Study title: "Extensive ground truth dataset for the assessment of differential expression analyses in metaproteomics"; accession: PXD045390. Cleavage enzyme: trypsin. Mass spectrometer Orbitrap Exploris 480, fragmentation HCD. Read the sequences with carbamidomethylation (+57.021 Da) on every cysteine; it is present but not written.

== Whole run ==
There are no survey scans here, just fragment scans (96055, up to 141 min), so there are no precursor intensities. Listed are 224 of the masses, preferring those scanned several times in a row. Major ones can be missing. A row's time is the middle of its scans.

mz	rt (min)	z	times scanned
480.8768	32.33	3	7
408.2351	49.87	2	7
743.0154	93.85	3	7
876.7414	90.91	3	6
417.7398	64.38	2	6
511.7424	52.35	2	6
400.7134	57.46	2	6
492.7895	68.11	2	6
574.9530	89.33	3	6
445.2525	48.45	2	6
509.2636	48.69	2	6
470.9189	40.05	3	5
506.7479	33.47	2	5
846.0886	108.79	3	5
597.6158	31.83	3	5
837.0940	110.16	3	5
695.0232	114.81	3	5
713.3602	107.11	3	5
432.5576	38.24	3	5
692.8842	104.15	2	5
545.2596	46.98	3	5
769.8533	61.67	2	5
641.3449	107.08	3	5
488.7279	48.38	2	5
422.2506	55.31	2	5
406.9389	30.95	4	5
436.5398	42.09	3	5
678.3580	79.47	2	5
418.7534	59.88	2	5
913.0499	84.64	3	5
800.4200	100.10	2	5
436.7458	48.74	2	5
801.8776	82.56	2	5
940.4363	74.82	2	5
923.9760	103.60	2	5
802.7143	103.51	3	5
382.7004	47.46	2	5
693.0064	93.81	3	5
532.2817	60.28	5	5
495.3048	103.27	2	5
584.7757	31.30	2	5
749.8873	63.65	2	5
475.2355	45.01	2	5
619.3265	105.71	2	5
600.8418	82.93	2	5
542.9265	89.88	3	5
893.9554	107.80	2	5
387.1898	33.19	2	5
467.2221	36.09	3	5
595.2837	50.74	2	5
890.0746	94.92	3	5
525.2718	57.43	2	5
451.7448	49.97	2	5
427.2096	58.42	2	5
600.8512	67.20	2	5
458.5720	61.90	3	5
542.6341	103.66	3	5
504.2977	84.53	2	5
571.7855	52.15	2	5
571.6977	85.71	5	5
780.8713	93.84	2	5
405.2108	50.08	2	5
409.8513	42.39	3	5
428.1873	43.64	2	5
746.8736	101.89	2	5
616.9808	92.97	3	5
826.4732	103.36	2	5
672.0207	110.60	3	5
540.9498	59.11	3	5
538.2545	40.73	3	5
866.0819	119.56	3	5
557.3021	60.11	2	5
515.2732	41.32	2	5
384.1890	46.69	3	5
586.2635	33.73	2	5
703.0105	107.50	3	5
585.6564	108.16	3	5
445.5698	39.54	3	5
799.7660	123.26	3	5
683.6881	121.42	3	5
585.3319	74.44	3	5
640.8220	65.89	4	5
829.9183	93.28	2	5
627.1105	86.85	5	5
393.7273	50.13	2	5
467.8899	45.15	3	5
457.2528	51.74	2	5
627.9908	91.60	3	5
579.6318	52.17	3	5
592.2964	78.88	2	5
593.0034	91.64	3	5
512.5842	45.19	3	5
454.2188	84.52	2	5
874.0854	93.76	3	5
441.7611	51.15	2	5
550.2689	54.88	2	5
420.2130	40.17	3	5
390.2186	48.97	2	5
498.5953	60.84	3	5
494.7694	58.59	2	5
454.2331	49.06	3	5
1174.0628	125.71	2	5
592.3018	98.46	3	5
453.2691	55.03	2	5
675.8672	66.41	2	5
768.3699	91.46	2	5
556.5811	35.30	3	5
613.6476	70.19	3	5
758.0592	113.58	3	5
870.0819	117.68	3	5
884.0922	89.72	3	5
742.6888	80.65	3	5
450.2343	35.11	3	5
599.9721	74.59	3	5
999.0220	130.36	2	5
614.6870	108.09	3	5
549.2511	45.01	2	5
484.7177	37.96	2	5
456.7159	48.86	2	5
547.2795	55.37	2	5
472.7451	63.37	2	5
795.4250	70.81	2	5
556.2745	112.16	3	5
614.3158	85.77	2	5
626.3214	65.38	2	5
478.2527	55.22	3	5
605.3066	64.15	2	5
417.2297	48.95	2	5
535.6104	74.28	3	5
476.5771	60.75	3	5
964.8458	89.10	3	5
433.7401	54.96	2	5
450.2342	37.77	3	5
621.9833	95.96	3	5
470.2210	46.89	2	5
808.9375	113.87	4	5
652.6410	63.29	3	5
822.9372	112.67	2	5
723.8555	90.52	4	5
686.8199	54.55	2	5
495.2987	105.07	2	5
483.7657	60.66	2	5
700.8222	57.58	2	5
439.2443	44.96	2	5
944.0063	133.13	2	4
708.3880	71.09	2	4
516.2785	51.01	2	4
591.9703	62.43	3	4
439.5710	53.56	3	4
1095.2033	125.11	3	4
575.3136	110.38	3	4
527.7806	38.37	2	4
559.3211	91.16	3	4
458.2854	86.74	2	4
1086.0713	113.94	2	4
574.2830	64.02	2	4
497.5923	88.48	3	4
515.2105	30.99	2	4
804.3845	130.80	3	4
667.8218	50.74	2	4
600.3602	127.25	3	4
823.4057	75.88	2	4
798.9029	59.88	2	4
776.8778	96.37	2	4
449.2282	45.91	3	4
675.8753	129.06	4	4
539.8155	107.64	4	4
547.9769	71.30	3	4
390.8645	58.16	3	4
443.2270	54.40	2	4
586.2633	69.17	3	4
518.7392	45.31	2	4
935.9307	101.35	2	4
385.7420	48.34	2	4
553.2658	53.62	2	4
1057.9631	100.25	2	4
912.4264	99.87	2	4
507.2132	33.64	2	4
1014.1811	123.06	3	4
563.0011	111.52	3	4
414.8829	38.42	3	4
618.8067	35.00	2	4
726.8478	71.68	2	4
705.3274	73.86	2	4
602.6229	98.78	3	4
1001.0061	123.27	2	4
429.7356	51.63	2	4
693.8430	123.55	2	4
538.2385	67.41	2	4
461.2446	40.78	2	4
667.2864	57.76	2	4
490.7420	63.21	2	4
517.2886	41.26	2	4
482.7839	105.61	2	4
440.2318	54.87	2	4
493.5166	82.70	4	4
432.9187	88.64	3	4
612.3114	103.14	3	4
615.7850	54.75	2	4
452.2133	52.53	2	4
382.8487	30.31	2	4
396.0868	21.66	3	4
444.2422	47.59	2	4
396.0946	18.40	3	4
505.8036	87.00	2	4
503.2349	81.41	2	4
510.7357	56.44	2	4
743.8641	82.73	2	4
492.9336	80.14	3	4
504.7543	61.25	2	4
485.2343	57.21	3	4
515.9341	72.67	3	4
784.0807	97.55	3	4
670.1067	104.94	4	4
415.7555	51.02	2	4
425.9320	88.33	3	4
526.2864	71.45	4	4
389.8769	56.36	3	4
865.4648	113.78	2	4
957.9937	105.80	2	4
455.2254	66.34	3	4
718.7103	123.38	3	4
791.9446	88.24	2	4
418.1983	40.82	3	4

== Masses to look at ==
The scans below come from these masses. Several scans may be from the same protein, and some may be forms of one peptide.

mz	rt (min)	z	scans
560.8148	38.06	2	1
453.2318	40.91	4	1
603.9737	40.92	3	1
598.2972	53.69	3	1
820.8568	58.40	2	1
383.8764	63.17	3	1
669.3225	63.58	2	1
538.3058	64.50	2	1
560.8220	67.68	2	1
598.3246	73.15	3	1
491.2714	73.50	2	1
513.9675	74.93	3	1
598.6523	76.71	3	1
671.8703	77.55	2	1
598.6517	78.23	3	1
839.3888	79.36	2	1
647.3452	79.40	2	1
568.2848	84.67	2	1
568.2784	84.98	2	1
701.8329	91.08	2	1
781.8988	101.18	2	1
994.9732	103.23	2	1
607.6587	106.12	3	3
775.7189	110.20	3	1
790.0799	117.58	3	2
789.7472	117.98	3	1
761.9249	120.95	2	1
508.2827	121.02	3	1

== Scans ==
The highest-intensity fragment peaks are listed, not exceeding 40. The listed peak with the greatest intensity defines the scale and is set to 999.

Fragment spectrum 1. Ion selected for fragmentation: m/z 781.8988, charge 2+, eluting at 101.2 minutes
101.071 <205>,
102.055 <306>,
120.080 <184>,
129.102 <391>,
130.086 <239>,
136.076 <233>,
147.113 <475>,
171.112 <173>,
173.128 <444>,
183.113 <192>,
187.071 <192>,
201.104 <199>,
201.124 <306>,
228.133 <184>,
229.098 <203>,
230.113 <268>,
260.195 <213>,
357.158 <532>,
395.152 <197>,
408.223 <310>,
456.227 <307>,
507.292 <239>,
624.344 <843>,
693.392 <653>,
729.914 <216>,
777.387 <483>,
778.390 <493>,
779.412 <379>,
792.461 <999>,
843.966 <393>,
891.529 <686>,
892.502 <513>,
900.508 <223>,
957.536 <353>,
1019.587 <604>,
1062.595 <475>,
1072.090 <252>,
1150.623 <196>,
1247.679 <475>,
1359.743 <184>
Peak identities: y(1) +K at 147.11 | y(3) +NF at 408.22 | y(4) +V at 507.29 | y(6) +SV at 693.39 | y(7) +V at 792.46 | y(8) +V at 891.53 | y(9) +Q at 1019.59 | y(10) +M at 1150.62 | y(11) +P at 1247.68 | y(11)^2+ at 624.34 | b(2) +EG at 187.07 | y(1)-H2O at 129.10 | y(1)-NH3 at 130.09 | b(4)-H2O at 395.15 | a(1) at 102.06 | int. QV at 228.13 | int. PMQ at 357.16 | int. PMQV at 456.23 | imm. Q at 101.07 | imm. F at 120.08
Assignment: EGEPMQVVSVVNFK
Reliability: high, 99%
Close rivals: -

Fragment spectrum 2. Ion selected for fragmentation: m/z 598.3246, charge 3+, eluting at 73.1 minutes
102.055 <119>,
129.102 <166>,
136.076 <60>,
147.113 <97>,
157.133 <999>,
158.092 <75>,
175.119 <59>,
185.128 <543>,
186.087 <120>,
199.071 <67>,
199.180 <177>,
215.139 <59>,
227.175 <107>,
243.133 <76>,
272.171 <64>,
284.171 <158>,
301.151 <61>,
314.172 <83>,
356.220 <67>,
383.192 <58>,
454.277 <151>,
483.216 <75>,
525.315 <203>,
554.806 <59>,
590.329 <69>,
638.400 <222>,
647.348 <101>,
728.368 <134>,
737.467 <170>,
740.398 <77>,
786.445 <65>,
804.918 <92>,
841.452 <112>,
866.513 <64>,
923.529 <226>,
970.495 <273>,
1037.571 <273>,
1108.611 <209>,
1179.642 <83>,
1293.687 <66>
Peak identities: y(1) +K at 147.11 | y(2) +H at 284.17 | y(4) +GI at 454.28 | y(5) +A at 525.32 | y(6) +L at 638.40 | y(7) +V at 737.47 | y(8) +E at 866.51 | y(9) +G at 923.53 | y(10) +N at 1037.57 | y(11) +A at 1108.61 | y(11)^2+ at 554.81 | y(12) +A at 1179.64 | y(12)^2+ at 590.33 | y(13) +N at 1293.69 | y(13)^2+ at 647.35 | y(15)^2+ +SV at 740.40 | y(16)^2+ +E at 804.92 | b(2) +AL at 185.13 | b(3) +E at 314.17 | y(1)-H2O at 129.10 | b(4)-H2O at 383.19 | a(2) at 157.13 | int. NA-CO at 158.09 | int. NA at 186.09 | int. LE-CO at 215.14 | int. LE at 243.13 | int. SVN at 301.15 | imm. E at 102.06
Assignment: ALESVNAANGEVLAGIHK
Reliability: high, 99%
Close rivals: -
Probably mixed in: ILEINENVPR, 2+, precursor 598.84. Ions: y(1) at 175.12 | b(2) at 227.18 | y(2) at 272.17 | b(3) at 356.22 | y(6) at 728.37 | y(7) at 841.45 | y(8) at 970.50

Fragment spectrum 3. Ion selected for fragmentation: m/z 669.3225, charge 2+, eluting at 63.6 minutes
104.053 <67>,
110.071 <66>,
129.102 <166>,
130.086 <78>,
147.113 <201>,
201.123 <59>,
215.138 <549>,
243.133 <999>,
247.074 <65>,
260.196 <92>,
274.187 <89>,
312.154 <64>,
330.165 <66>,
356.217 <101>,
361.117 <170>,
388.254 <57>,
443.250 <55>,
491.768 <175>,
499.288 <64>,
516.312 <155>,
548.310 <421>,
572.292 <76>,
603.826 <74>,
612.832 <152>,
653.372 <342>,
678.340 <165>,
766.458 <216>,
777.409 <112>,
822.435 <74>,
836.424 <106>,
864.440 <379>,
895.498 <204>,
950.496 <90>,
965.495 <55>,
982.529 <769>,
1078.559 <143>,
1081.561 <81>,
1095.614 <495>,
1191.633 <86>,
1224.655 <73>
Peak identities: y(2) +VR at 274.19 | y(6) at 678.34 | y(7) +V at 777.41 | y(8) +S at 864.44 | b(2) +MD at 247.07 | b(3) +N at 361.12 | imm. M at 104.05
Assignment: MDNISVSTTDVR
Reliability: fairly high, 90%
Close rivals: -
Probably mixed in: LEISELHQQLK, 2+, precursor 669.38. Ions: y(1) at 147.11 | b(2) at 243.13 | y(2) at 260.20 | b(3) at 356.22 | y(3) at 388.25 | b(4) at 443.25 | y(4) at 516.31 | b(5) at 572.29 | y(5) at 653.37 | y(6) at 766.46 | b(7) at 822.44 | y(7) at 895.50 | b(8) at 950.50 | y(8) at 982.53 | y(9) at 1095.61 | b(10) at 1191.63 | y(10) at 1224.66

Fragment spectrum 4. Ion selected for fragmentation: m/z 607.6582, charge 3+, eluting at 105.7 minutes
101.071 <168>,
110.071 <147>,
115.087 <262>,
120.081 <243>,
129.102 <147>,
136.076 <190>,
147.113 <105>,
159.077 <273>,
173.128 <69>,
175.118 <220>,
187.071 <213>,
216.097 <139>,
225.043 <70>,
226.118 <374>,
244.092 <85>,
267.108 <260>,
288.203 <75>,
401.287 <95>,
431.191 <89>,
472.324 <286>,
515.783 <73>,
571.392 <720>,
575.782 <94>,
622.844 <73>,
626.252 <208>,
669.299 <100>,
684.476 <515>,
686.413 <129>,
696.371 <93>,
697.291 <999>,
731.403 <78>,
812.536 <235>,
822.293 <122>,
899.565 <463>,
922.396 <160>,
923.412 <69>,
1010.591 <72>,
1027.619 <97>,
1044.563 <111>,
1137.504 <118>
Peak identities: y(1) +R at 175.12 | y(2) +L at 288.20 | y(3) +L at 401.29 | y(4) +A at 472.32 | y(5) +V at 571.39 | y(6) +I at 684.48 | y(7) +Q at 812.54 | y(8) +S at 899.57 | y(9) +Q at 1027.62 | b(2) +HE at 267.11 | b(5) +PFD at 626.25 | b(6) +A at 697.29 | b(8) +PQ at 922.40 | b(10) +SQ at 1137.50 | y(9)-NH3 at 1010.59 | a(6) at 669.30 | int. DA-CO at 159.08 | int. DA at 187.07 | int. QS at 216.10 | int. PQ at 226.12 | int. PFDA at 431.19 | imm. Q at 101.07 | imm. H at 110.07 | imm. F at 120.08
Assignment: HEPFDAPQSQIVALLR
Reliability: high, 99%
Close rivals: -

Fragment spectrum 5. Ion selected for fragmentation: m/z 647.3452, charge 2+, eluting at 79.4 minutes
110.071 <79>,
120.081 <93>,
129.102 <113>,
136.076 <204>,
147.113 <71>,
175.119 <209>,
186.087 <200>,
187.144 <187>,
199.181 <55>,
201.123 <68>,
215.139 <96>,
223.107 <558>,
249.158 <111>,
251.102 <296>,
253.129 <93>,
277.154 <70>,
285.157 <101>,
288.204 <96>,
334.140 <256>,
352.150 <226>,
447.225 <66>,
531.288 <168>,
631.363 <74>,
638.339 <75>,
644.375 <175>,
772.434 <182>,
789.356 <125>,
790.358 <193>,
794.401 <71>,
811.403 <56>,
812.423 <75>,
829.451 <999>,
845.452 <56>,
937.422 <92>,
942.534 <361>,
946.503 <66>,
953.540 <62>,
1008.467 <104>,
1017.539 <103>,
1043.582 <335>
Peak identities: y(1) +R at 175.12 | y(2) +L at 288.20 | y(4) +NE at 531.29 | y(5) +I at 644.38 | y(6) +Q at 772.43 | y(7) +G at 829.45 | y(8) +L at 942.53 | y(9) +T at 1043.58 | b(2) +SY at 251.10 | b(3) +T at 352.15 | y(7)-NH3 at 812.42 | b(3)-H2O at 334.14 | b(4)-H2O at 447.23 | a(2) at 223.11 | precursor-H2O^2+ at 638.34 | int. GQ at 186.09 | int. TL-CO at 187.14 | int. TL at 215.14 | imm. Y at 136.08
Assignment: SYTLGQINELR
Reliability: high, 99%
Close rivals: -

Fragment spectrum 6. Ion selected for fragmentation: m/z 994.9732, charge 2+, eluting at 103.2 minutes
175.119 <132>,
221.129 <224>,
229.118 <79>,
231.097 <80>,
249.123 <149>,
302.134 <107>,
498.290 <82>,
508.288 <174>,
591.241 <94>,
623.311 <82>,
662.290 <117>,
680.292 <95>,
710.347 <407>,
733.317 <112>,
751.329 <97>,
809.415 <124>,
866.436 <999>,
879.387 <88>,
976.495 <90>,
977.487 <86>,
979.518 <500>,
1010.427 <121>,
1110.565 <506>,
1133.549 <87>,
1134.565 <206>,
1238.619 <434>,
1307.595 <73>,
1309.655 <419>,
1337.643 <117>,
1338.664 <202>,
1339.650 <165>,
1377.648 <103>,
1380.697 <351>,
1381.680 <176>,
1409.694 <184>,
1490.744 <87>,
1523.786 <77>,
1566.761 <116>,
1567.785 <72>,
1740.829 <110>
Peak identities: y(1) +R at 175.12 | y(4) +GYL at 508.29 | y(5) +D at 623.31 | y(6) +S at 710.35 | y(7) +V at 809.42 | y(8) +G at 866.44 | y(9) +I at 979.52 | y(10) +M at 1110.57 | y(11) +Q at 1238.62 | y(12) +A at 1309.66 | y(13) +A at 1380.70 | y(15) +GE at 1566.76 | y(17) +SS at 1740.83 | b(2) +TF at 249.12 | b(7) at 680.29 | b(8) +A at 751.33 | b(9) +Q at 879.39 | b(10) +M at 1010.43 | b(6)-H2O at 591.24 | b(8)-H2O at 733.32 | a(2) at 221.13 | int. VSD at 302.13
Assignment: TFSSGEAAQMIGVSDGYLR
Reliability: high, 99%
Close rivals: -

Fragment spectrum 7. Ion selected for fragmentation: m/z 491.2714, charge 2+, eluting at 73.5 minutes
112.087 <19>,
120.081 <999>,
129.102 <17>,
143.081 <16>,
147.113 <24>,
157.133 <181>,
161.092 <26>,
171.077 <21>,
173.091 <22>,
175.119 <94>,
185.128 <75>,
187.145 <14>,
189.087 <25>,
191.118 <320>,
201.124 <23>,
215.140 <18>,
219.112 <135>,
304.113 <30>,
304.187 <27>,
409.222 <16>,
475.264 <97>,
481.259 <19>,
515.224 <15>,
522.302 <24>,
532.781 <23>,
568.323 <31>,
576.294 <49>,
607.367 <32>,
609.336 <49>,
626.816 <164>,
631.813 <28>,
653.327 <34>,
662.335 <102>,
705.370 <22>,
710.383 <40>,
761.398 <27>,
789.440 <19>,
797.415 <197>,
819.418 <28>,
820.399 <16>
Peak identities: y(1) +R at 175.12 | y(3) +FS at 409.22 | y(4) +L at 522.30 | y(5) +S at 609.34 | y(6) +T at 710.38 | y(7) +S at 797.42 | b(2) +AL at 185.13 | a(2) at 157.13 | int. ST-CO at 161.09 | int. ST-H2O at 171.08 | int. ST at 189.09 | int. LS at 201.12 | imm. R-NH3 at 112.09 | imm. F at 120.08
Assignment: ALSTSLFSR
Reliability: high, 99%
Close rivals: -

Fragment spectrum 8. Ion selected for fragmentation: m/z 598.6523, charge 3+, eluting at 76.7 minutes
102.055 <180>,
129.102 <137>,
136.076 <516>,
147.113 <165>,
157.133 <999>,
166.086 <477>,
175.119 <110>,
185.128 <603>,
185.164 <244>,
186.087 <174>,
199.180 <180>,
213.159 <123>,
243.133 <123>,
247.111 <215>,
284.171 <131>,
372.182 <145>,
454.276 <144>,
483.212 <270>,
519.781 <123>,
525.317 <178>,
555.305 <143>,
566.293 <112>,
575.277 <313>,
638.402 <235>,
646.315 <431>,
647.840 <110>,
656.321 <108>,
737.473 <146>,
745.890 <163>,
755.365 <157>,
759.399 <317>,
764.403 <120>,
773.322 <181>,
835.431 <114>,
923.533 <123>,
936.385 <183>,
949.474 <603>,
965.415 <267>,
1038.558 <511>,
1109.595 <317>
Against scan 2, this peptide measures about 0.98 Da heavier. Shared peaks include that scan's b(2), y(1), y(2), y(4), y(5), y(6), y(7) and y(9). Shifted by that mass, divided by the ion's charge: that scan's y(10) to 1038.56, y(11) to 1109.60, y(11)^2+ to 555.31, y(13)^2+ to 647.84.
Peak identities: y(1) +K at 147.11 | y(2) +H at 284.17 | y(4) +GI at 454.28 | y(5) +A at 525.32 | y(6) +L at 638.40 | y(7) +V at 737.47 | y(9) +GE at 923.53 | y(10) +N[+0.9840] at 1038.56 | y(10)^2+ at 519.78 | y(11) +A at 1109.60 | y(11)^2+ at 555.31 | y(13)^2+ +NA at 647.84 | b(2) +AL at 185.13 | y(1)-H2O at 129.10 | a(2) at 157.13 | imm. E at 102.06
Assignment: ALESVNAAN[+0.9840]GEVLAGIHK
Reliability: high, 99%
Close rivals: -

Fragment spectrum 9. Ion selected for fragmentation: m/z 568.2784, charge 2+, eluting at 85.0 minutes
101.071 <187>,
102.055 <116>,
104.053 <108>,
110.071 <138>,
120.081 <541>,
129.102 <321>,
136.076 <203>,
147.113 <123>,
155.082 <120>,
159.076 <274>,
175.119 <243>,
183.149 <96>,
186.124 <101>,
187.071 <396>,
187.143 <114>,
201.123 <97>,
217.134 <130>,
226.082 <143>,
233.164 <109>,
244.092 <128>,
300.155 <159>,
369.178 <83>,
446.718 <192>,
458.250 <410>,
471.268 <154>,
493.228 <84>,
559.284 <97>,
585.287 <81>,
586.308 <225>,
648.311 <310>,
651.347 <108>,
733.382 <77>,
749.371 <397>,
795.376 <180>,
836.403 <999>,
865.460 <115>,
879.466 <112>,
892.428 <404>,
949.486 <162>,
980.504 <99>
Peak identities: y(1) +R at 175.12 | y(3) +PW at 458.25 | y(4) +Q at 586.31 | y(5) +Y at 749.37 | y(6) +S at 836.40 | y(7) +L at 949.49 | b(2) +DA at 187.07 | b(3) +L at 300.16 | b(4)-H2O at 369.18 | a(2) at 159.08 | int. LS at 201.12 | imm. Q at 101.07 | imm. Y at 136.08
Assignment: DALSYQPWR
Reliability: high, 99%
Close rivals: -

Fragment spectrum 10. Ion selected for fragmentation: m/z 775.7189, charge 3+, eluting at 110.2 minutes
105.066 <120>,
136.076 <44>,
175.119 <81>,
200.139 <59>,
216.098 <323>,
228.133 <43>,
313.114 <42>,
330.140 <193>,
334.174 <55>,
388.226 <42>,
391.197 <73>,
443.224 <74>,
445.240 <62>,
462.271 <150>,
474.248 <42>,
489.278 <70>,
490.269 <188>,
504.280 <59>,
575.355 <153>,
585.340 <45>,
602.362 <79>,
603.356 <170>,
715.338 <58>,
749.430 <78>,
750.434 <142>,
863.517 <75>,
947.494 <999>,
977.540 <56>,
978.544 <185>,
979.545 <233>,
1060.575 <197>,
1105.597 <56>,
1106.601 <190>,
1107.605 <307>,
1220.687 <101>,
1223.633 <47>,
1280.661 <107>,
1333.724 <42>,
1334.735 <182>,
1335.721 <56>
Peak identities: no ion series assigned
Assignment: no peptide assigned
Some peaks fit a peptide that may have been co-isolated: SQNLQDLFLNTVR, 2+, precursor 774.41. Ions: y(1) at 175.12 | b(2) at 216.10 | b(3) at 330.14 | b(4) at 443.22 | y(4) at 489.28 | y(5) at 602.36 | y(6) at 749.43 | y(8) at 977.54 | y(9) at 1105.60

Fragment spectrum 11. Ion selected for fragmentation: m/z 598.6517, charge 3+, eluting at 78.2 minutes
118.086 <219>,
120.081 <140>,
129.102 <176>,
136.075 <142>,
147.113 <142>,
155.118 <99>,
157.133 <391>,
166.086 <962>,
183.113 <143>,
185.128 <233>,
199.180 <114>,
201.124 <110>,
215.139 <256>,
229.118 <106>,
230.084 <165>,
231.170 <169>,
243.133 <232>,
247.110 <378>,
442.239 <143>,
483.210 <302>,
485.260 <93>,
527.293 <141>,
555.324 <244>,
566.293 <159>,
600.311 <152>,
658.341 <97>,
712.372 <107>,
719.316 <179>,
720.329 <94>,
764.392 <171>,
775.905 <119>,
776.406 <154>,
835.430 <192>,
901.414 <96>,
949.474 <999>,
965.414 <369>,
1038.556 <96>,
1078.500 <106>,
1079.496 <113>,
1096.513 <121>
Peak identities: y(1) +K at 147.11 | y(10) at 1038.56 | b(2) +AL at 185.13 | y(1)-H2O at 129.10 | a(2) at 157.13
Assignment: ALESVNAAN[+0.9840]GEVLAGIHK
Reliability: low, 40%
Close rivals: -

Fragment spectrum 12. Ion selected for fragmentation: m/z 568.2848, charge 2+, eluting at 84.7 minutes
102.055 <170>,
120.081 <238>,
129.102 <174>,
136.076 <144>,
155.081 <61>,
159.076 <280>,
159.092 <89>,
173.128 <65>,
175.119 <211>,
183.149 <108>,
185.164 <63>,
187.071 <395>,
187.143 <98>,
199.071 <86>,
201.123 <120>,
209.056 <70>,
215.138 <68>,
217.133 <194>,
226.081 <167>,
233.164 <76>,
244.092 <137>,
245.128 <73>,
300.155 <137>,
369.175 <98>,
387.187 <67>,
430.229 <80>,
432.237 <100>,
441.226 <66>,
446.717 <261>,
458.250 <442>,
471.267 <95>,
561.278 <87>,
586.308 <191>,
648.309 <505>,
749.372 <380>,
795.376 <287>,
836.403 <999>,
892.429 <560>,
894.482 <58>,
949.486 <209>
The same precursor as scan 9 and at about the same time. The peaks in common include scan 9's b(2), b(3), y(1), y(3), y(4), y(5), y(6) and y(7).
Peak identities: y(1) +R at 175.12 | y(3) +PW at 458.25 | y(4) +Q at 586.31 | y(5) +Y at 749.37 | y(6) +S at 836.40 | y(7) +L at 949.49 | b(2) +DA at 187.07 | b(3) +L at 300.16 | b(4) +S at 387.19 | y(3)-NH3 at 441.23 | b(4)-H2O at 369.18 | a(2) at 159.08 | int. LS-CO at 173.13 | int. LS at 201.12 | imm. Y at 136.08 | imm. W at 159.09
Assignment: DALSYQPWR
Reliability: fairly high, 90%
Close rivals: -

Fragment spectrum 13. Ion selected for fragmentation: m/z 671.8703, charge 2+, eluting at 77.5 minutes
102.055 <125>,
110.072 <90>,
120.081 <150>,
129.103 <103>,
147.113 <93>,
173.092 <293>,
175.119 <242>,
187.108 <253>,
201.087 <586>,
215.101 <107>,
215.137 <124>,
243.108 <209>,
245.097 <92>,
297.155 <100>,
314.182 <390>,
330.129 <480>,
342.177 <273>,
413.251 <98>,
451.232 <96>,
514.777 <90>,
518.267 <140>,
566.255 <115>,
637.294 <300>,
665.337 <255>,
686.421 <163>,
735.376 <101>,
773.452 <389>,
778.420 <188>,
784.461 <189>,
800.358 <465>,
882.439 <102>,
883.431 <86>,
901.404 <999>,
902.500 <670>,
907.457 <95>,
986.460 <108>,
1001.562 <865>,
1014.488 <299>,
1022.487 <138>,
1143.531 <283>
Peak identities: y(1) +R at 175.12 | y(6) at 686.42 | y(7) +S at 773.45 | y(8) +E at 902.50 | y(9) +V at 1001.56 | b(4) at 243.11 | b(5) +V at 342.18 | a(5) at 314.18 | imm. E at 102.06
Assignment: GAGGVVESGELVIR
Reliability: fairly high, 90%
Close rivals: -
Probably mixed in: AEEITYADFER, 2+, precursor 672.31. Ions: b(2) at 201.09 | b(3) at 330.13 | y(3) at 451.23 | y(4) at 566.26 | y(5) at 637.29 | y(6) at 800.36 | y(7) at 901.40 | y(8) at 1014.49 | y(9) at 1143.53

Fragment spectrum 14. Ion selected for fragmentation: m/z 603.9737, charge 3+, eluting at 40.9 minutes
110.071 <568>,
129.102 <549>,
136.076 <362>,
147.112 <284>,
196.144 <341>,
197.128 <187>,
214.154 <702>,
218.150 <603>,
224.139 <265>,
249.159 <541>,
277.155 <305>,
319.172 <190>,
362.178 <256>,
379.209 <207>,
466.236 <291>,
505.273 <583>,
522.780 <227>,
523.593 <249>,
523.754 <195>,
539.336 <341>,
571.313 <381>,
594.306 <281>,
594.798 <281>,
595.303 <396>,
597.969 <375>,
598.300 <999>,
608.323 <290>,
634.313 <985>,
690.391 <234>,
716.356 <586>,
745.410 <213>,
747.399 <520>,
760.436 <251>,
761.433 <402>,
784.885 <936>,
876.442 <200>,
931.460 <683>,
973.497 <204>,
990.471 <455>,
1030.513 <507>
Peak identities: y(3) +SGR at 319.17 | y(5) +SV at 505.27 | y(6) +E at 634.31 | y(7) +I at 747.40 | y(8) +E at 876.44 | y(9) +P at 973.50 | y(10) +G at 1030.51 | y(12)^2+ +GK at 608.32 | y(14)^2+ +SE at 716.36 | y(15)^2+ +H at 784.89 | y(15)^3+ at 523.59 | b(3) +QIH at 379.21 | b(4) +S at 466.24 | b(2)-H2O at 224.14 | b(3)-NH3 at 362.18 | b(10)-NH3^2+ at 523.75 | a(2) at 214.15 | precursor-H2O^3+ at 597.97 | precursor-NH3^3+ at 598.30 | imm. H at 110.07
Assignment: QIHSEGKGPEIESVSGR
Reliability: high, 99%
Close rivals: -

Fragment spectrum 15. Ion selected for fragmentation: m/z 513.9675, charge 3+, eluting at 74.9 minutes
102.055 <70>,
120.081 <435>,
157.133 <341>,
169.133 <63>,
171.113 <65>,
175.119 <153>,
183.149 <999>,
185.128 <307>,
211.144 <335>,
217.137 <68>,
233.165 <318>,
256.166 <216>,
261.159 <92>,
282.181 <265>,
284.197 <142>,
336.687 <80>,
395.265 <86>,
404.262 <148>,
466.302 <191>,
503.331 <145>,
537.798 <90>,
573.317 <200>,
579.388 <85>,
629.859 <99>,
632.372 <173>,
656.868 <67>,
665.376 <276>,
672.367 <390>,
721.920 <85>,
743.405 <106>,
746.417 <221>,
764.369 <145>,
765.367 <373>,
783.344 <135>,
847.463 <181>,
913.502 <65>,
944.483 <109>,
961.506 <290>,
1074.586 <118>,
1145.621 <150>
Peak identities: y(1) +R at 175.12 | y(8) at 961.51 | y(9) +I at 1074.59 | y(9)^2+ at 537.80 | b(3) +VVG at 256.17 | b(5) +LP at 466.30 | b(6) +I at 579.39 | y(8)-NH3 at 944.48
Assignment: VVGLPISDSLRDLR
Reliability: low, 50%
Close rivals: -

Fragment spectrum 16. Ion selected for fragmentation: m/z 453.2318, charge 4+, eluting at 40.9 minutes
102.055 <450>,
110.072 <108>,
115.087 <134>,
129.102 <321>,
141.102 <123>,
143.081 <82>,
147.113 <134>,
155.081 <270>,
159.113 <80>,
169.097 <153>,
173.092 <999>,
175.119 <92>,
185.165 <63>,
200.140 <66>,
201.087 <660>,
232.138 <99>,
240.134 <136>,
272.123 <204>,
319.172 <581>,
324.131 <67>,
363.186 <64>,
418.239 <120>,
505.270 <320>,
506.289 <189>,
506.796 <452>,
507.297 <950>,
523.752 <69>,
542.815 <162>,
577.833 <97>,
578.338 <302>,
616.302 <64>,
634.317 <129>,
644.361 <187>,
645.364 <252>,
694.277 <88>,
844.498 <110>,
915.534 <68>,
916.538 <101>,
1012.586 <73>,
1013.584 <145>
Same neutral mass as scan 14, in a different charge state and at about the same time. Recurring here: scan 14's y(3), y(5) and y(6).
Peak identities: y(1) +R at 175.12 | y(2) +G at 232.14 | y(3) +S at 319.17 | y(4) +V at 418.24 | y(5) +S at 505.27 | y(6) +E at 634.32 | y(6)-H2O at 616.30 | b(10)-NH3^2+ at 523.75 | imm. E at 102.06 | imm. H at 110.07
Assignment: QIHSEGKGPEIESVSGR
Reliability: fairly high, 90%
Close rivals: -

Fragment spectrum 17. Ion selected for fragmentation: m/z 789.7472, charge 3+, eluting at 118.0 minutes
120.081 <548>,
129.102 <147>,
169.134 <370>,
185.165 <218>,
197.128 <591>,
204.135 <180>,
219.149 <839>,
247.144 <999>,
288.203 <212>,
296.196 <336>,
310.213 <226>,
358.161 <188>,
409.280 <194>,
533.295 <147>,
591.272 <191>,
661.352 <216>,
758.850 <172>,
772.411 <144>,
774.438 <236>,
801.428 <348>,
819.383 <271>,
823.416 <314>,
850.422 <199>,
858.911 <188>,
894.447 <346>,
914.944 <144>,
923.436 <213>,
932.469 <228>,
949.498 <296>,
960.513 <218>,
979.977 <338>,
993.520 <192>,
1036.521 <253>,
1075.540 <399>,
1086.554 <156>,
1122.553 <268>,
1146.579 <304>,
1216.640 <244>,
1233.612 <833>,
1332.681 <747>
Peak identities: y(6) at 591.27 | y(8) +ID at 819.38 | y(9) +L at 932.47 | y(15)^2+ at 758.85 | y(17)^2+ +SL at 858.91 | y(18)^2+ +E at 923.44 | y(19)^2+ +L at 979.98 | y(20)^2+ +I at 1036.52 | b(2) +VP at 197.13 | b(3) +V at 296.20 | b(4) +I at 409.28 | y(1)-H2O at 129.10 | a(2) at 169.13 | int. PVI at 310.21 | imm. F at 120.08
Assignment: VPVILESLGAGDFHLIDSGNGEK
Reliability: low, 45%
Close rivals: VPVILESIGAGDFHLIDSGNGEK [low, 45%]
Probably mixed in: FVVSADWLQSELGK, 2+, precursor 789.91. Ions: y(2) at 204.14 | b(2) at 247.14 | y(5) at 533.30 | y(6) at 661.35 | y(7) at 774.44 | y(8) at 960.51 | y(9) at 1075.54 | y(10) at 1146.58 | y(11) at 1233.61 | y(12) at 1332.68

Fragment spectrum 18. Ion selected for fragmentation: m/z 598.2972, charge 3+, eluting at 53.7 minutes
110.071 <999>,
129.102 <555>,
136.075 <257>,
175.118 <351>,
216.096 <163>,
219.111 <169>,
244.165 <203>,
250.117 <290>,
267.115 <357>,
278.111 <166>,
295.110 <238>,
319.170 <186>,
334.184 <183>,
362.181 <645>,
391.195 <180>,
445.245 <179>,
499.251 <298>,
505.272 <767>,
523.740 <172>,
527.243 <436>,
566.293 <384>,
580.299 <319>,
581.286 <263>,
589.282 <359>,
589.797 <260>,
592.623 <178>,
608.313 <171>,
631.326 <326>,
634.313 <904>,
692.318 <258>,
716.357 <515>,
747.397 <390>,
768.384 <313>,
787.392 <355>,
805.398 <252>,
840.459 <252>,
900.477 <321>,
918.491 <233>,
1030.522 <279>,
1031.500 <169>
Compared with scan 16, this peptide measures about 17.03 Da lighter. Shared peaks include that scan's y(1), y(3), y(5) and y(6).
Peak identities: y(1) +R at 175.12 | y(3) +SG at 319.17 | y(5) +SV at 505.27 | y(6) +E at 634.31 | y(7) +I at 747.40 | y(10) +GPE at 1030.52 | y(12)^2+ +GK at 608.31 | y(14)^2+ +SE at 716.36 | b(3) +[-17.0265]-QIH at 362.18 | b(10)^2+ at 523.74 | a(3) at 334.18 | precursor-NH3^3+ at 592.62 | imm. H at 110.07
Assignment: [-17.0265]-QIHSEGKGPEIESVSGR
Reliability: high, 99%
Close rivals: -

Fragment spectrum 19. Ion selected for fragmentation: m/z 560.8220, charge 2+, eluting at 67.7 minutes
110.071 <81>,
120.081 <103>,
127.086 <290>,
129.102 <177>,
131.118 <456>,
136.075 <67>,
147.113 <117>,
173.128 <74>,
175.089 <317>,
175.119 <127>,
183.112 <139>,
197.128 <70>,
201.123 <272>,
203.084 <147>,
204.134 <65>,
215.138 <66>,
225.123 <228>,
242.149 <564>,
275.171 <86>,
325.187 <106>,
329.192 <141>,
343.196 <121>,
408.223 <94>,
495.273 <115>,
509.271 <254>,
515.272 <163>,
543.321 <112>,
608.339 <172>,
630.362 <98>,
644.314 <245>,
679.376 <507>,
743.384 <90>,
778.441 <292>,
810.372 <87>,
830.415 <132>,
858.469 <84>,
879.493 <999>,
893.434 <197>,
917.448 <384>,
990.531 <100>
Peak identities: y(1) +K at 147.11 | y(3) +NF at 408.22 | y(4) +T at 509.27 | y(5) +V at 608.34 | y(6) +A at 679.38 | y(7) +V at 778.44 | y(8) +T at 879.49 | b(2) +LQ at 242.15 | b(3) +T at 343.20 | y(1)-H2O at 129.10 | y(9)-NH3 at 990.53 | y(9)-H2O^2+ at 495.27 | b(2)-NH3 at 225.12 | b(3)-H2O at 325.19 | int. TV-CO at 173.13 | int. TV-H2O at 183.11 | int. TV at 201.12 | imm. F at 120.08
Assignment: LQTVAVTNFK
Reliability: high, 99%
Close rivals: -
Probably mixed in: AMSSVEWPGR, 2+, precursor 560.26. Ions: y(1) at 175.12 | b(2) at 203.08 | y(3) at 329.19 | y(4) at 515.27 | y(5) at 644.31 | y(6) at 743.38 | y(7) at 830.42 | y(8) at 917.45

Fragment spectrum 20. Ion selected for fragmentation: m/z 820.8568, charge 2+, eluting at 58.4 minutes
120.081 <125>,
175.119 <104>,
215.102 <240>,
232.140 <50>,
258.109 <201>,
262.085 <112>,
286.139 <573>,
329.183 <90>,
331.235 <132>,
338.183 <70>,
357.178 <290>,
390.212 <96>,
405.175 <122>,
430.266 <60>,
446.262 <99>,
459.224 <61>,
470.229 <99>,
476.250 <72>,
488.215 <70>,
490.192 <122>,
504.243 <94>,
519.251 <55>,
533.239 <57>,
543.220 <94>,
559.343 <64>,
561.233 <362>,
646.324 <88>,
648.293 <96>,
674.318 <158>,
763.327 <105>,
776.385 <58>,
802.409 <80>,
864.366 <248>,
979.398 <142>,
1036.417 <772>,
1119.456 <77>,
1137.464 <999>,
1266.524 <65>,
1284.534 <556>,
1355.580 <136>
Peak identities: y(1) +R at 175.12 | y(2) +G at 232.14 | y(4) +GT at 390.21 | y(5) +E at 519.25 | y(6) +E at 648.29 | y(7) +D at 763.33 | y(8) +T at 864.37 | y(9) +D at 979.40 | y(10) +G at 1036.42 | y(11) +T at 1137.46 | y(12) +F at 1284.53 | y(13) +A at 1355.58 | b(2) +VD at 215.10 | b(3) +A at 286.14 | b(4) +A at 357.18 | b(5) +F at 504.24 | y(11)-H2O at 1119.46 | y(12)-H2O at 1266.52 | a(4) at 329.18 | a(5) at 476.25 | int. DAA at 258.11 | int. DAAF at 405.18 | imm. F at 120.08
Assignment: VDAAFTGDTDEEGTGR
Reliability: high, 99%
Close rivals: -

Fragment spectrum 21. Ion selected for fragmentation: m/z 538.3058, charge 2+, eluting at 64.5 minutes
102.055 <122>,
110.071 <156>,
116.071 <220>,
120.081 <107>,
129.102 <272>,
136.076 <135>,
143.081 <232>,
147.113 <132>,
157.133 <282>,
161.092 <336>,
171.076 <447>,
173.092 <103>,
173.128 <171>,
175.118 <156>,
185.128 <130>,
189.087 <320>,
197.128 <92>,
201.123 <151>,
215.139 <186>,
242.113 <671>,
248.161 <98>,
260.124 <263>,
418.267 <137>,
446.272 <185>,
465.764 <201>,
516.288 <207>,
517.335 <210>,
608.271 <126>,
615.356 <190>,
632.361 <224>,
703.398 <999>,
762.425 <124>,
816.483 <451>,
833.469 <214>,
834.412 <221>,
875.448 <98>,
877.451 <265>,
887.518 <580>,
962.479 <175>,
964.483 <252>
Peak identities: y(1) +K at 147.11 | y(2) +T at 248.16 | y(4) +GL at 418.27 | y(5) +V at 517.34 | y(6) +D at 632.36 | y(7) +A at 703.40 | y(8) +I at 816.48 | y(9) +A at 887.52 | b(2) +ST at 189.09 | b(3) +A at 260.12 | y(1)-H2O at 129.10 | b(2)-H2O at 171.08 | b(3)-H2O at 242.11 | a(2) at 161.09 | int. AI-CO at 157.13 | int. TA at 173.09 | int. AI at 185.13 | int. LT-H2O at 197.13 | int. LT at 215.14
Assignment: STAIADVGLTK
Reliability: high, 99%
Close rivals: -
Probably mixed in: LSDFVQVNR, 2+, precursor 539.29. Ions: y(1) at 175.12 | b(2) at 201.12 | y(4) at 516.29 | y(5) at 615.36 | y(6) at 762.43 | y(7) at 877.45 | y(8) at 964.48

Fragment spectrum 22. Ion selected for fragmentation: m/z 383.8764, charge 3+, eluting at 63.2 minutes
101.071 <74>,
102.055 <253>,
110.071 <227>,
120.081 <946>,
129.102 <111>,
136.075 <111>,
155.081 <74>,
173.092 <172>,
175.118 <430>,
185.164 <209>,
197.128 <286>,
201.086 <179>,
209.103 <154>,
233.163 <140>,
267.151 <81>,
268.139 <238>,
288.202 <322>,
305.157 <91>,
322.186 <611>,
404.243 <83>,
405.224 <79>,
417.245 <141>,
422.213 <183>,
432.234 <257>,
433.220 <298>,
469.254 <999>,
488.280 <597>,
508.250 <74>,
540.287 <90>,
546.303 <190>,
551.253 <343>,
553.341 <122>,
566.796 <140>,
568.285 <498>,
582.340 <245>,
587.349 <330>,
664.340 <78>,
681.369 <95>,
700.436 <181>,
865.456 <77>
Peak identities: y(1) +R at 175.12 | y(2) +F at 322.19 | y(3) +F at 469.25 | y(4) +L at 582.34 | y(7) +PGE at 865.46 | b(5) at 568.29 | b(6) +L at 681.37 | y(2)-NH3 at 305.16 | b(2)-H2O at 267.15 | b(2)-NH3 at 268.14 | b(4)-NH3 at 422.21 | b(5)-NH3 at 551.25 | b(6)-NH3 at 664.34 | a(1) at 101.07 | a(5) at 540.29 | int. PG at 155.08 | imm. E at 102.06 | imm. F at 120.08
Assignment: QRPGELFFR
Reliability: high, 99%
Close rivals: -
Probably mixed in: QIAHLVAELR, 3+, precursor 383.90. Ions: y(2) at 288.20 | y(3) at 417.25 | y(4) at 488.28 | y(5) at 587.35 | y(6) at 700.44

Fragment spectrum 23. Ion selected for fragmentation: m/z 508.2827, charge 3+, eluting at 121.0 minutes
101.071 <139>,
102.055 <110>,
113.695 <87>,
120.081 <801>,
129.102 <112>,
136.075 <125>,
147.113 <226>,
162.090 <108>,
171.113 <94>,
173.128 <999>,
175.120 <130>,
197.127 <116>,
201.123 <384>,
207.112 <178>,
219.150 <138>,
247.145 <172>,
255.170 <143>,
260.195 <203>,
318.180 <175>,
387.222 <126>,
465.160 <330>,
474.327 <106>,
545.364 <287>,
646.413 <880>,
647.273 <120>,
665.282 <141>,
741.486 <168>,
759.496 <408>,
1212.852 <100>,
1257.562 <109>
Peak identities: y(1) +K at 147.11 | y(2) +L at 260.20 | y(4) +TI at 474.33 | y(5) +A at 545.36 | y(6) +T at 646.41 | y(7) +L at 759.50 | b(2) +SL at 201.12 | b(6) at 665.28 | y(1)-H2O at 129.10 | y(7)-H2O at 741.49 | b(6)-H2O at 647.27 | a(2) at 173.13 | int. LTAT at 387.22 | int. FSDD at 465.16 | imm. F at 120.08
Assignment: SLFSDDVLTATILK
Reliability: high, 99%
Close rivals: -

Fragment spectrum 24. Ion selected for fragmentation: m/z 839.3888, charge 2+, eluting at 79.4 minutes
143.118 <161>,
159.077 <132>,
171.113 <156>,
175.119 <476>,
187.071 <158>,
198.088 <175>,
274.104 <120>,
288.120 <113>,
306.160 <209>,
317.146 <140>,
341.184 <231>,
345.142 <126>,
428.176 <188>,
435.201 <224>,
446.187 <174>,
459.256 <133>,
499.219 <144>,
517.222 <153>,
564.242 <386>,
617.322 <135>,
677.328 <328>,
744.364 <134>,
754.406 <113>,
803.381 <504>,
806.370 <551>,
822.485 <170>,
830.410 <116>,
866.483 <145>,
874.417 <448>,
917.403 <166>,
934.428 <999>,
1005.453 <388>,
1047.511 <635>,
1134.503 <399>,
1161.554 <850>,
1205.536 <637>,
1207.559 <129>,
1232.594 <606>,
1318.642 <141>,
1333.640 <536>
Peak identities: y(1) +R at 175.12 | y(2) +M at 306.16 | y(3) +E at 435.20 | y(4) +E at 564.24 | y(5) +I at 677.33 | y(6) +E at 806.37 | y(7) +Q at 934.43 | y(8) +L at 1047.51 | y(9) +N at 1161.55 | y(10) +A at 1232.59 | y(11) +T at 1333.64 | b(2) +AS at 159.08 | b(4) +GE at 345.14 | b(5) +T at 446.19 | b(6) +A at 517.22 | y(7)-NH3 at 917.40 | b(3)-H2O at 198.09 | b(5)-H2O at 428.18 | b(6)-H2O at 499.22 | a(4) at 317.15 | int. GE at 187.07 | int. SGE at 274.10 | int. GET at 288.12
Assignment: ASGETANLQEIEEMR
Reliability: high, 99%
Close rivals: -
Probably mixed in: AVSTLAEMAGESAFHR, 2+, precursor 838.91. Ions: b(2) at 171.11 | y(7) at 803.38 | y(8) at 874.42 | y(9) at 1005.45 | y(10) at 1134.50 | y(11) at 1205.54

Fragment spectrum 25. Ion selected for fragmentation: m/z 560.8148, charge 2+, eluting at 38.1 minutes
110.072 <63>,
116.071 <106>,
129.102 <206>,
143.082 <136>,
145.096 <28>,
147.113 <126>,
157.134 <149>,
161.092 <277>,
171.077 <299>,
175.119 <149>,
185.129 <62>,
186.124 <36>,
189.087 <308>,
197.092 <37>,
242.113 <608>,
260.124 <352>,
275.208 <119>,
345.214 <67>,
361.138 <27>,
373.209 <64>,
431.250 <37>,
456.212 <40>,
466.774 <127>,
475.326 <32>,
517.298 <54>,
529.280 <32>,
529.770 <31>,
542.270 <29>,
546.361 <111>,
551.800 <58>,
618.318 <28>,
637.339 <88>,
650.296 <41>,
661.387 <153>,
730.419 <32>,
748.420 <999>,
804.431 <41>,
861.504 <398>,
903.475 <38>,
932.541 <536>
Peak identities: y(1) +K at 147.11 | y(2) +K at 275.21 | y(4) +SI at 475.33 | y(5) +A at 546.36 | y(6) +D at 661.39 | y(7) +S at 748.42 | y(8) +I at 861.50 | y(9) +A at 932.54 | y(9)^2+ at 466.77 | y(10)^2+ +T at 517.30 | b(2) +ST at 189.09 | b(3) +A at 260.12 | b(4) +I at 373.21 | y(1)-H2O at 129.10 | b(2)-H2O at 171.08 | b(3)-H2O at 242.11 | a(2) at 161.09 | a(4) at 345.21 | int. AI-CO at 157.13 | int. AI at 185.13 | int. SDAS at 361.14
Assignment: STAISDASIKK
Reliability: high, 99%
Close rivals: -

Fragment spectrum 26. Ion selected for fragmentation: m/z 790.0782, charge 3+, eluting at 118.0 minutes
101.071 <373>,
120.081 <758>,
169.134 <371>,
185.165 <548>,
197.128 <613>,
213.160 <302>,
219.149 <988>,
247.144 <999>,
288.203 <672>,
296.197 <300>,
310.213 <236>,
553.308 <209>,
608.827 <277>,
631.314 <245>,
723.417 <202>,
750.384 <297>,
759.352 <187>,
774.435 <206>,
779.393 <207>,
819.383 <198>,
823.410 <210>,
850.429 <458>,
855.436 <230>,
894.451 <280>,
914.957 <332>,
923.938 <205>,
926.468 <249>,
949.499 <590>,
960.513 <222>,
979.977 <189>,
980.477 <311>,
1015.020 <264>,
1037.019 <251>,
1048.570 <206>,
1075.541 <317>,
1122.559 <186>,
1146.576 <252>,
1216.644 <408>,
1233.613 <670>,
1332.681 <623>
Peak identities: y(8) at 819.38 | y(19)^2+ at 979.98 | b(2) +VP at 197.13 | b(3) +V at 296.20 | a(2) at 169.13 | imm. F at 120.08 | y(19)^2+ iso1 at 980.48
Assignment: VPVILESLGAGDFHLIDSGNGEK at M+1
Reliability: very low, 25%
Close rivals: VPVILESIGAGDFHLIDSGNGEK at M+1 [very low, 25%]; VPVILESLGAGDFHLIDSGN[+0.9840]GEK [very low, 5%]

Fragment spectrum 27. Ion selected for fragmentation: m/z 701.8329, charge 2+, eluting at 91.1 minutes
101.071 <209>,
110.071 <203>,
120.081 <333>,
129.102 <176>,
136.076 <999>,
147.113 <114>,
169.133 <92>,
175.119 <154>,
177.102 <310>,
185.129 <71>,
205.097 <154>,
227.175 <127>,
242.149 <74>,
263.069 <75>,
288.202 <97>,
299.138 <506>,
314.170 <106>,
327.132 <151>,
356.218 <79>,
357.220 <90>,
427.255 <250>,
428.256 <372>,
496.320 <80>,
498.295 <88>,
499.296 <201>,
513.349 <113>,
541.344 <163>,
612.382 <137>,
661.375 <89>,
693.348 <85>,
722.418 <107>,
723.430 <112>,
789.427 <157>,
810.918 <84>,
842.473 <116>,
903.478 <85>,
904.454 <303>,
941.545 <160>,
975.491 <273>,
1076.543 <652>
Peak identities: y(1) +R at 175.12 | y(2) +L at 288.20 | y(5) +MLE at 661.38 | y(6) +Q at 789.43 | y(7) +D at 904.45 | y(8) +A at 975.49 | y(9) +T at 1076.54 | b(2) +YY at 327.13 | a(2) at 299.14 | int. LEL at 356.22 | imm. Q at 101.07 | imm. Y at 136.08
Assignment: YYTADQMLELR
Reliability: fairly high, 90%
Close rivals: -

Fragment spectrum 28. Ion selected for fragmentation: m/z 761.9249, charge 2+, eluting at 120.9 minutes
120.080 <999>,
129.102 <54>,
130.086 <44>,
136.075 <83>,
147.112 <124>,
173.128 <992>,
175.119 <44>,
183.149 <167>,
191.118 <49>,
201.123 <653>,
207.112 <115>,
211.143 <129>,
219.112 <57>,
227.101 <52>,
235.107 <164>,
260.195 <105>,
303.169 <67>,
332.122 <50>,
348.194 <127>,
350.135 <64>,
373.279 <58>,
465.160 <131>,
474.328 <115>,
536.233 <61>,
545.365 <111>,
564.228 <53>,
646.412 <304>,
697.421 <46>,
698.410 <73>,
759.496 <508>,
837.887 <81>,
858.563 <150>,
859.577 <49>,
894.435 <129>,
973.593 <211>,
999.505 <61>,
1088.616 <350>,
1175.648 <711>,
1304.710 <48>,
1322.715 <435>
Same neutral mass as scan 23, in a different charge state and at about the same time. Shared peaks include that scan's b(2), y(1), y(2), y(4), y(5), y(6) and y(7).
Peak identities: y(1) +K at 147.11 | y(2) +L at 260.20 | y(3) +I at 373.28 | y(4) +T at 474.33 | y(5) +A at 545.37 | y(6) +T at 646.41 | y(7) +L at 759.50 | y(8) +V at 858.56 | y(9) +D at 973.59 | y(10) +D at 1088.62 | y(11) +S at 1175.65 | y(12) +F at 1322.72 | b(2) +SL at 201.12 | b(3) +F at 348.19 | y(1)-H2O at 129.10 | y(1)-NH3 at 130.09 | y(12)-H2O at 1304.71 | a(2) at 173.13 | int. FS-CO at 207.11 | int. FS at 235.11 | int. FSD-H2O at 332.12 | int. FSD at 350.14 | int. FSDD at 465.16 | imm. F at 120.08
Assignment: SLFSDDVLTATILK
Reliability: high, 99%
Close rivals: -

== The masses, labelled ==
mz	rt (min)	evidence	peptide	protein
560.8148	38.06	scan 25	STAISDASIKK	repAp7c
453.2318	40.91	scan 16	QIHSEGKGPEIESVSGR	repAp7c
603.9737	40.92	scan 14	QIHSEGKGPEIESVSGR	repAp7c
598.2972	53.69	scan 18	[-17.0265]-QIHSEGKGPEIESVSGR	repAp7c
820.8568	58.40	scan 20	VDAAFTGDTDEEGTGR	S-adenosylmethionine-dependent methyltransferase domain-containing protein (Q1MM99)
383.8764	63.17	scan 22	QRPGELFFR	repAp11
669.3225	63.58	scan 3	MDNISVSTTDVR	a variant or close relative of repAp11
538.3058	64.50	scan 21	STAIADVGLTK	repAp11
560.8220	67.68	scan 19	LQTVAVTNFK	repAp11
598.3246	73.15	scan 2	ALESVNAANGEVLAGIHK	repAp11
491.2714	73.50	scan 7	ALSTSLFSR	S-adenosylmethionine-dependent methyltransferase domain-containing protein (Q1MM99)
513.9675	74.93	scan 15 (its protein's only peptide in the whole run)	VVGLPISDSLRDLR (only a guess)	DNA replication licensing factor MCM2 (A8JCF0), if the peptide is right (rests on one peptide)
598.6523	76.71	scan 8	ALESVNAAN[+0.9840]GEVLAGIHK	repAp11
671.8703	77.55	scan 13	GAGGVVESGELVIR	S-adenosylmethionine-dependent methyltransferase domain-containing protein (Q1MM99)
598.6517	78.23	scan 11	ALESVNAAN[+0.9840]GEVLAGIHK (only a guess)	repAp11, if the peptide is right
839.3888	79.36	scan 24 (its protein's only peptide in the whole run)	ASGETANLQEIEEMR	Permease component of ABC transporter (Q1M6Y5) (rests on one peptide)
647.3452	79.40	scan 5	SYTLGQINELR	repAp11
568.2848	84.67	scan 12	DALSYQPWR	repAp11
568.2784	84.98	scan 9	DALSYQPWR	repAp11
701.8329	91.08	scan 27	YYTADQMLELR	repAp7c
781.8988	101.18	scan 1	EGEPMQVVSVVNFK	repAp7c
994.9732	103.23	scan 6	TFSSGEAAQMIGVSDGYLR	repAp11
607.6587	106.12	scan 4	HEPFDAPQSQIVALLR	repAp11
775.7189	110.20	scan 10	unknown	-
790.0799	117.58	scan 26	VPVILESLGAGDFHLIDSGNGEK at M+1 (only a guess)	S-adenosylmethionine-dependent methyltransferase domain-containing protein (Q1MM99), if the peptide is right
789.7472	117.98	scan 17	VPVILESLGAGDFHLIDSGNGEK (I or L uncertain)	S-adenosylmethionine-dependent methyltransferase domain-containing protein (Q1MM99)
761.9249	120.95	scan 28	SLFSDDVLTATILK	repAp11
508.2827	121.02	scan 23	SLFSDDVLTATILK	repAp11

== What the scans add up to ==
- Scans 1, 14, 16, 18, 25 and 27: 4 peptides of Replication protein (repAp7c, Q1M9T7, Rhizobium johnstonii). These scans cover residues 61-77, 79-89, 109-122 and 345-355 of its 396 residues.
- Scans 2, 3, 4, 5, 6, 8, 9, 12, 19, 21, 22, 23 and 28: 10 peptides of Replication protein A (repAp11, Q1M736, Rhizobium johnstonii) or of its close relatives. Scan 11 may belong here too.
- Scans 7, 13, 17 and 20: 4 peptides of S-adenosylmethionine-dependent methyltransferase domain-containing protein (RL0412, Q1MM99, Rhizobium johnstonii). These scans cover residues 68-90, 120-135, 328-341 and 353-361 of its 365 residues. Scan 26 may belong here too.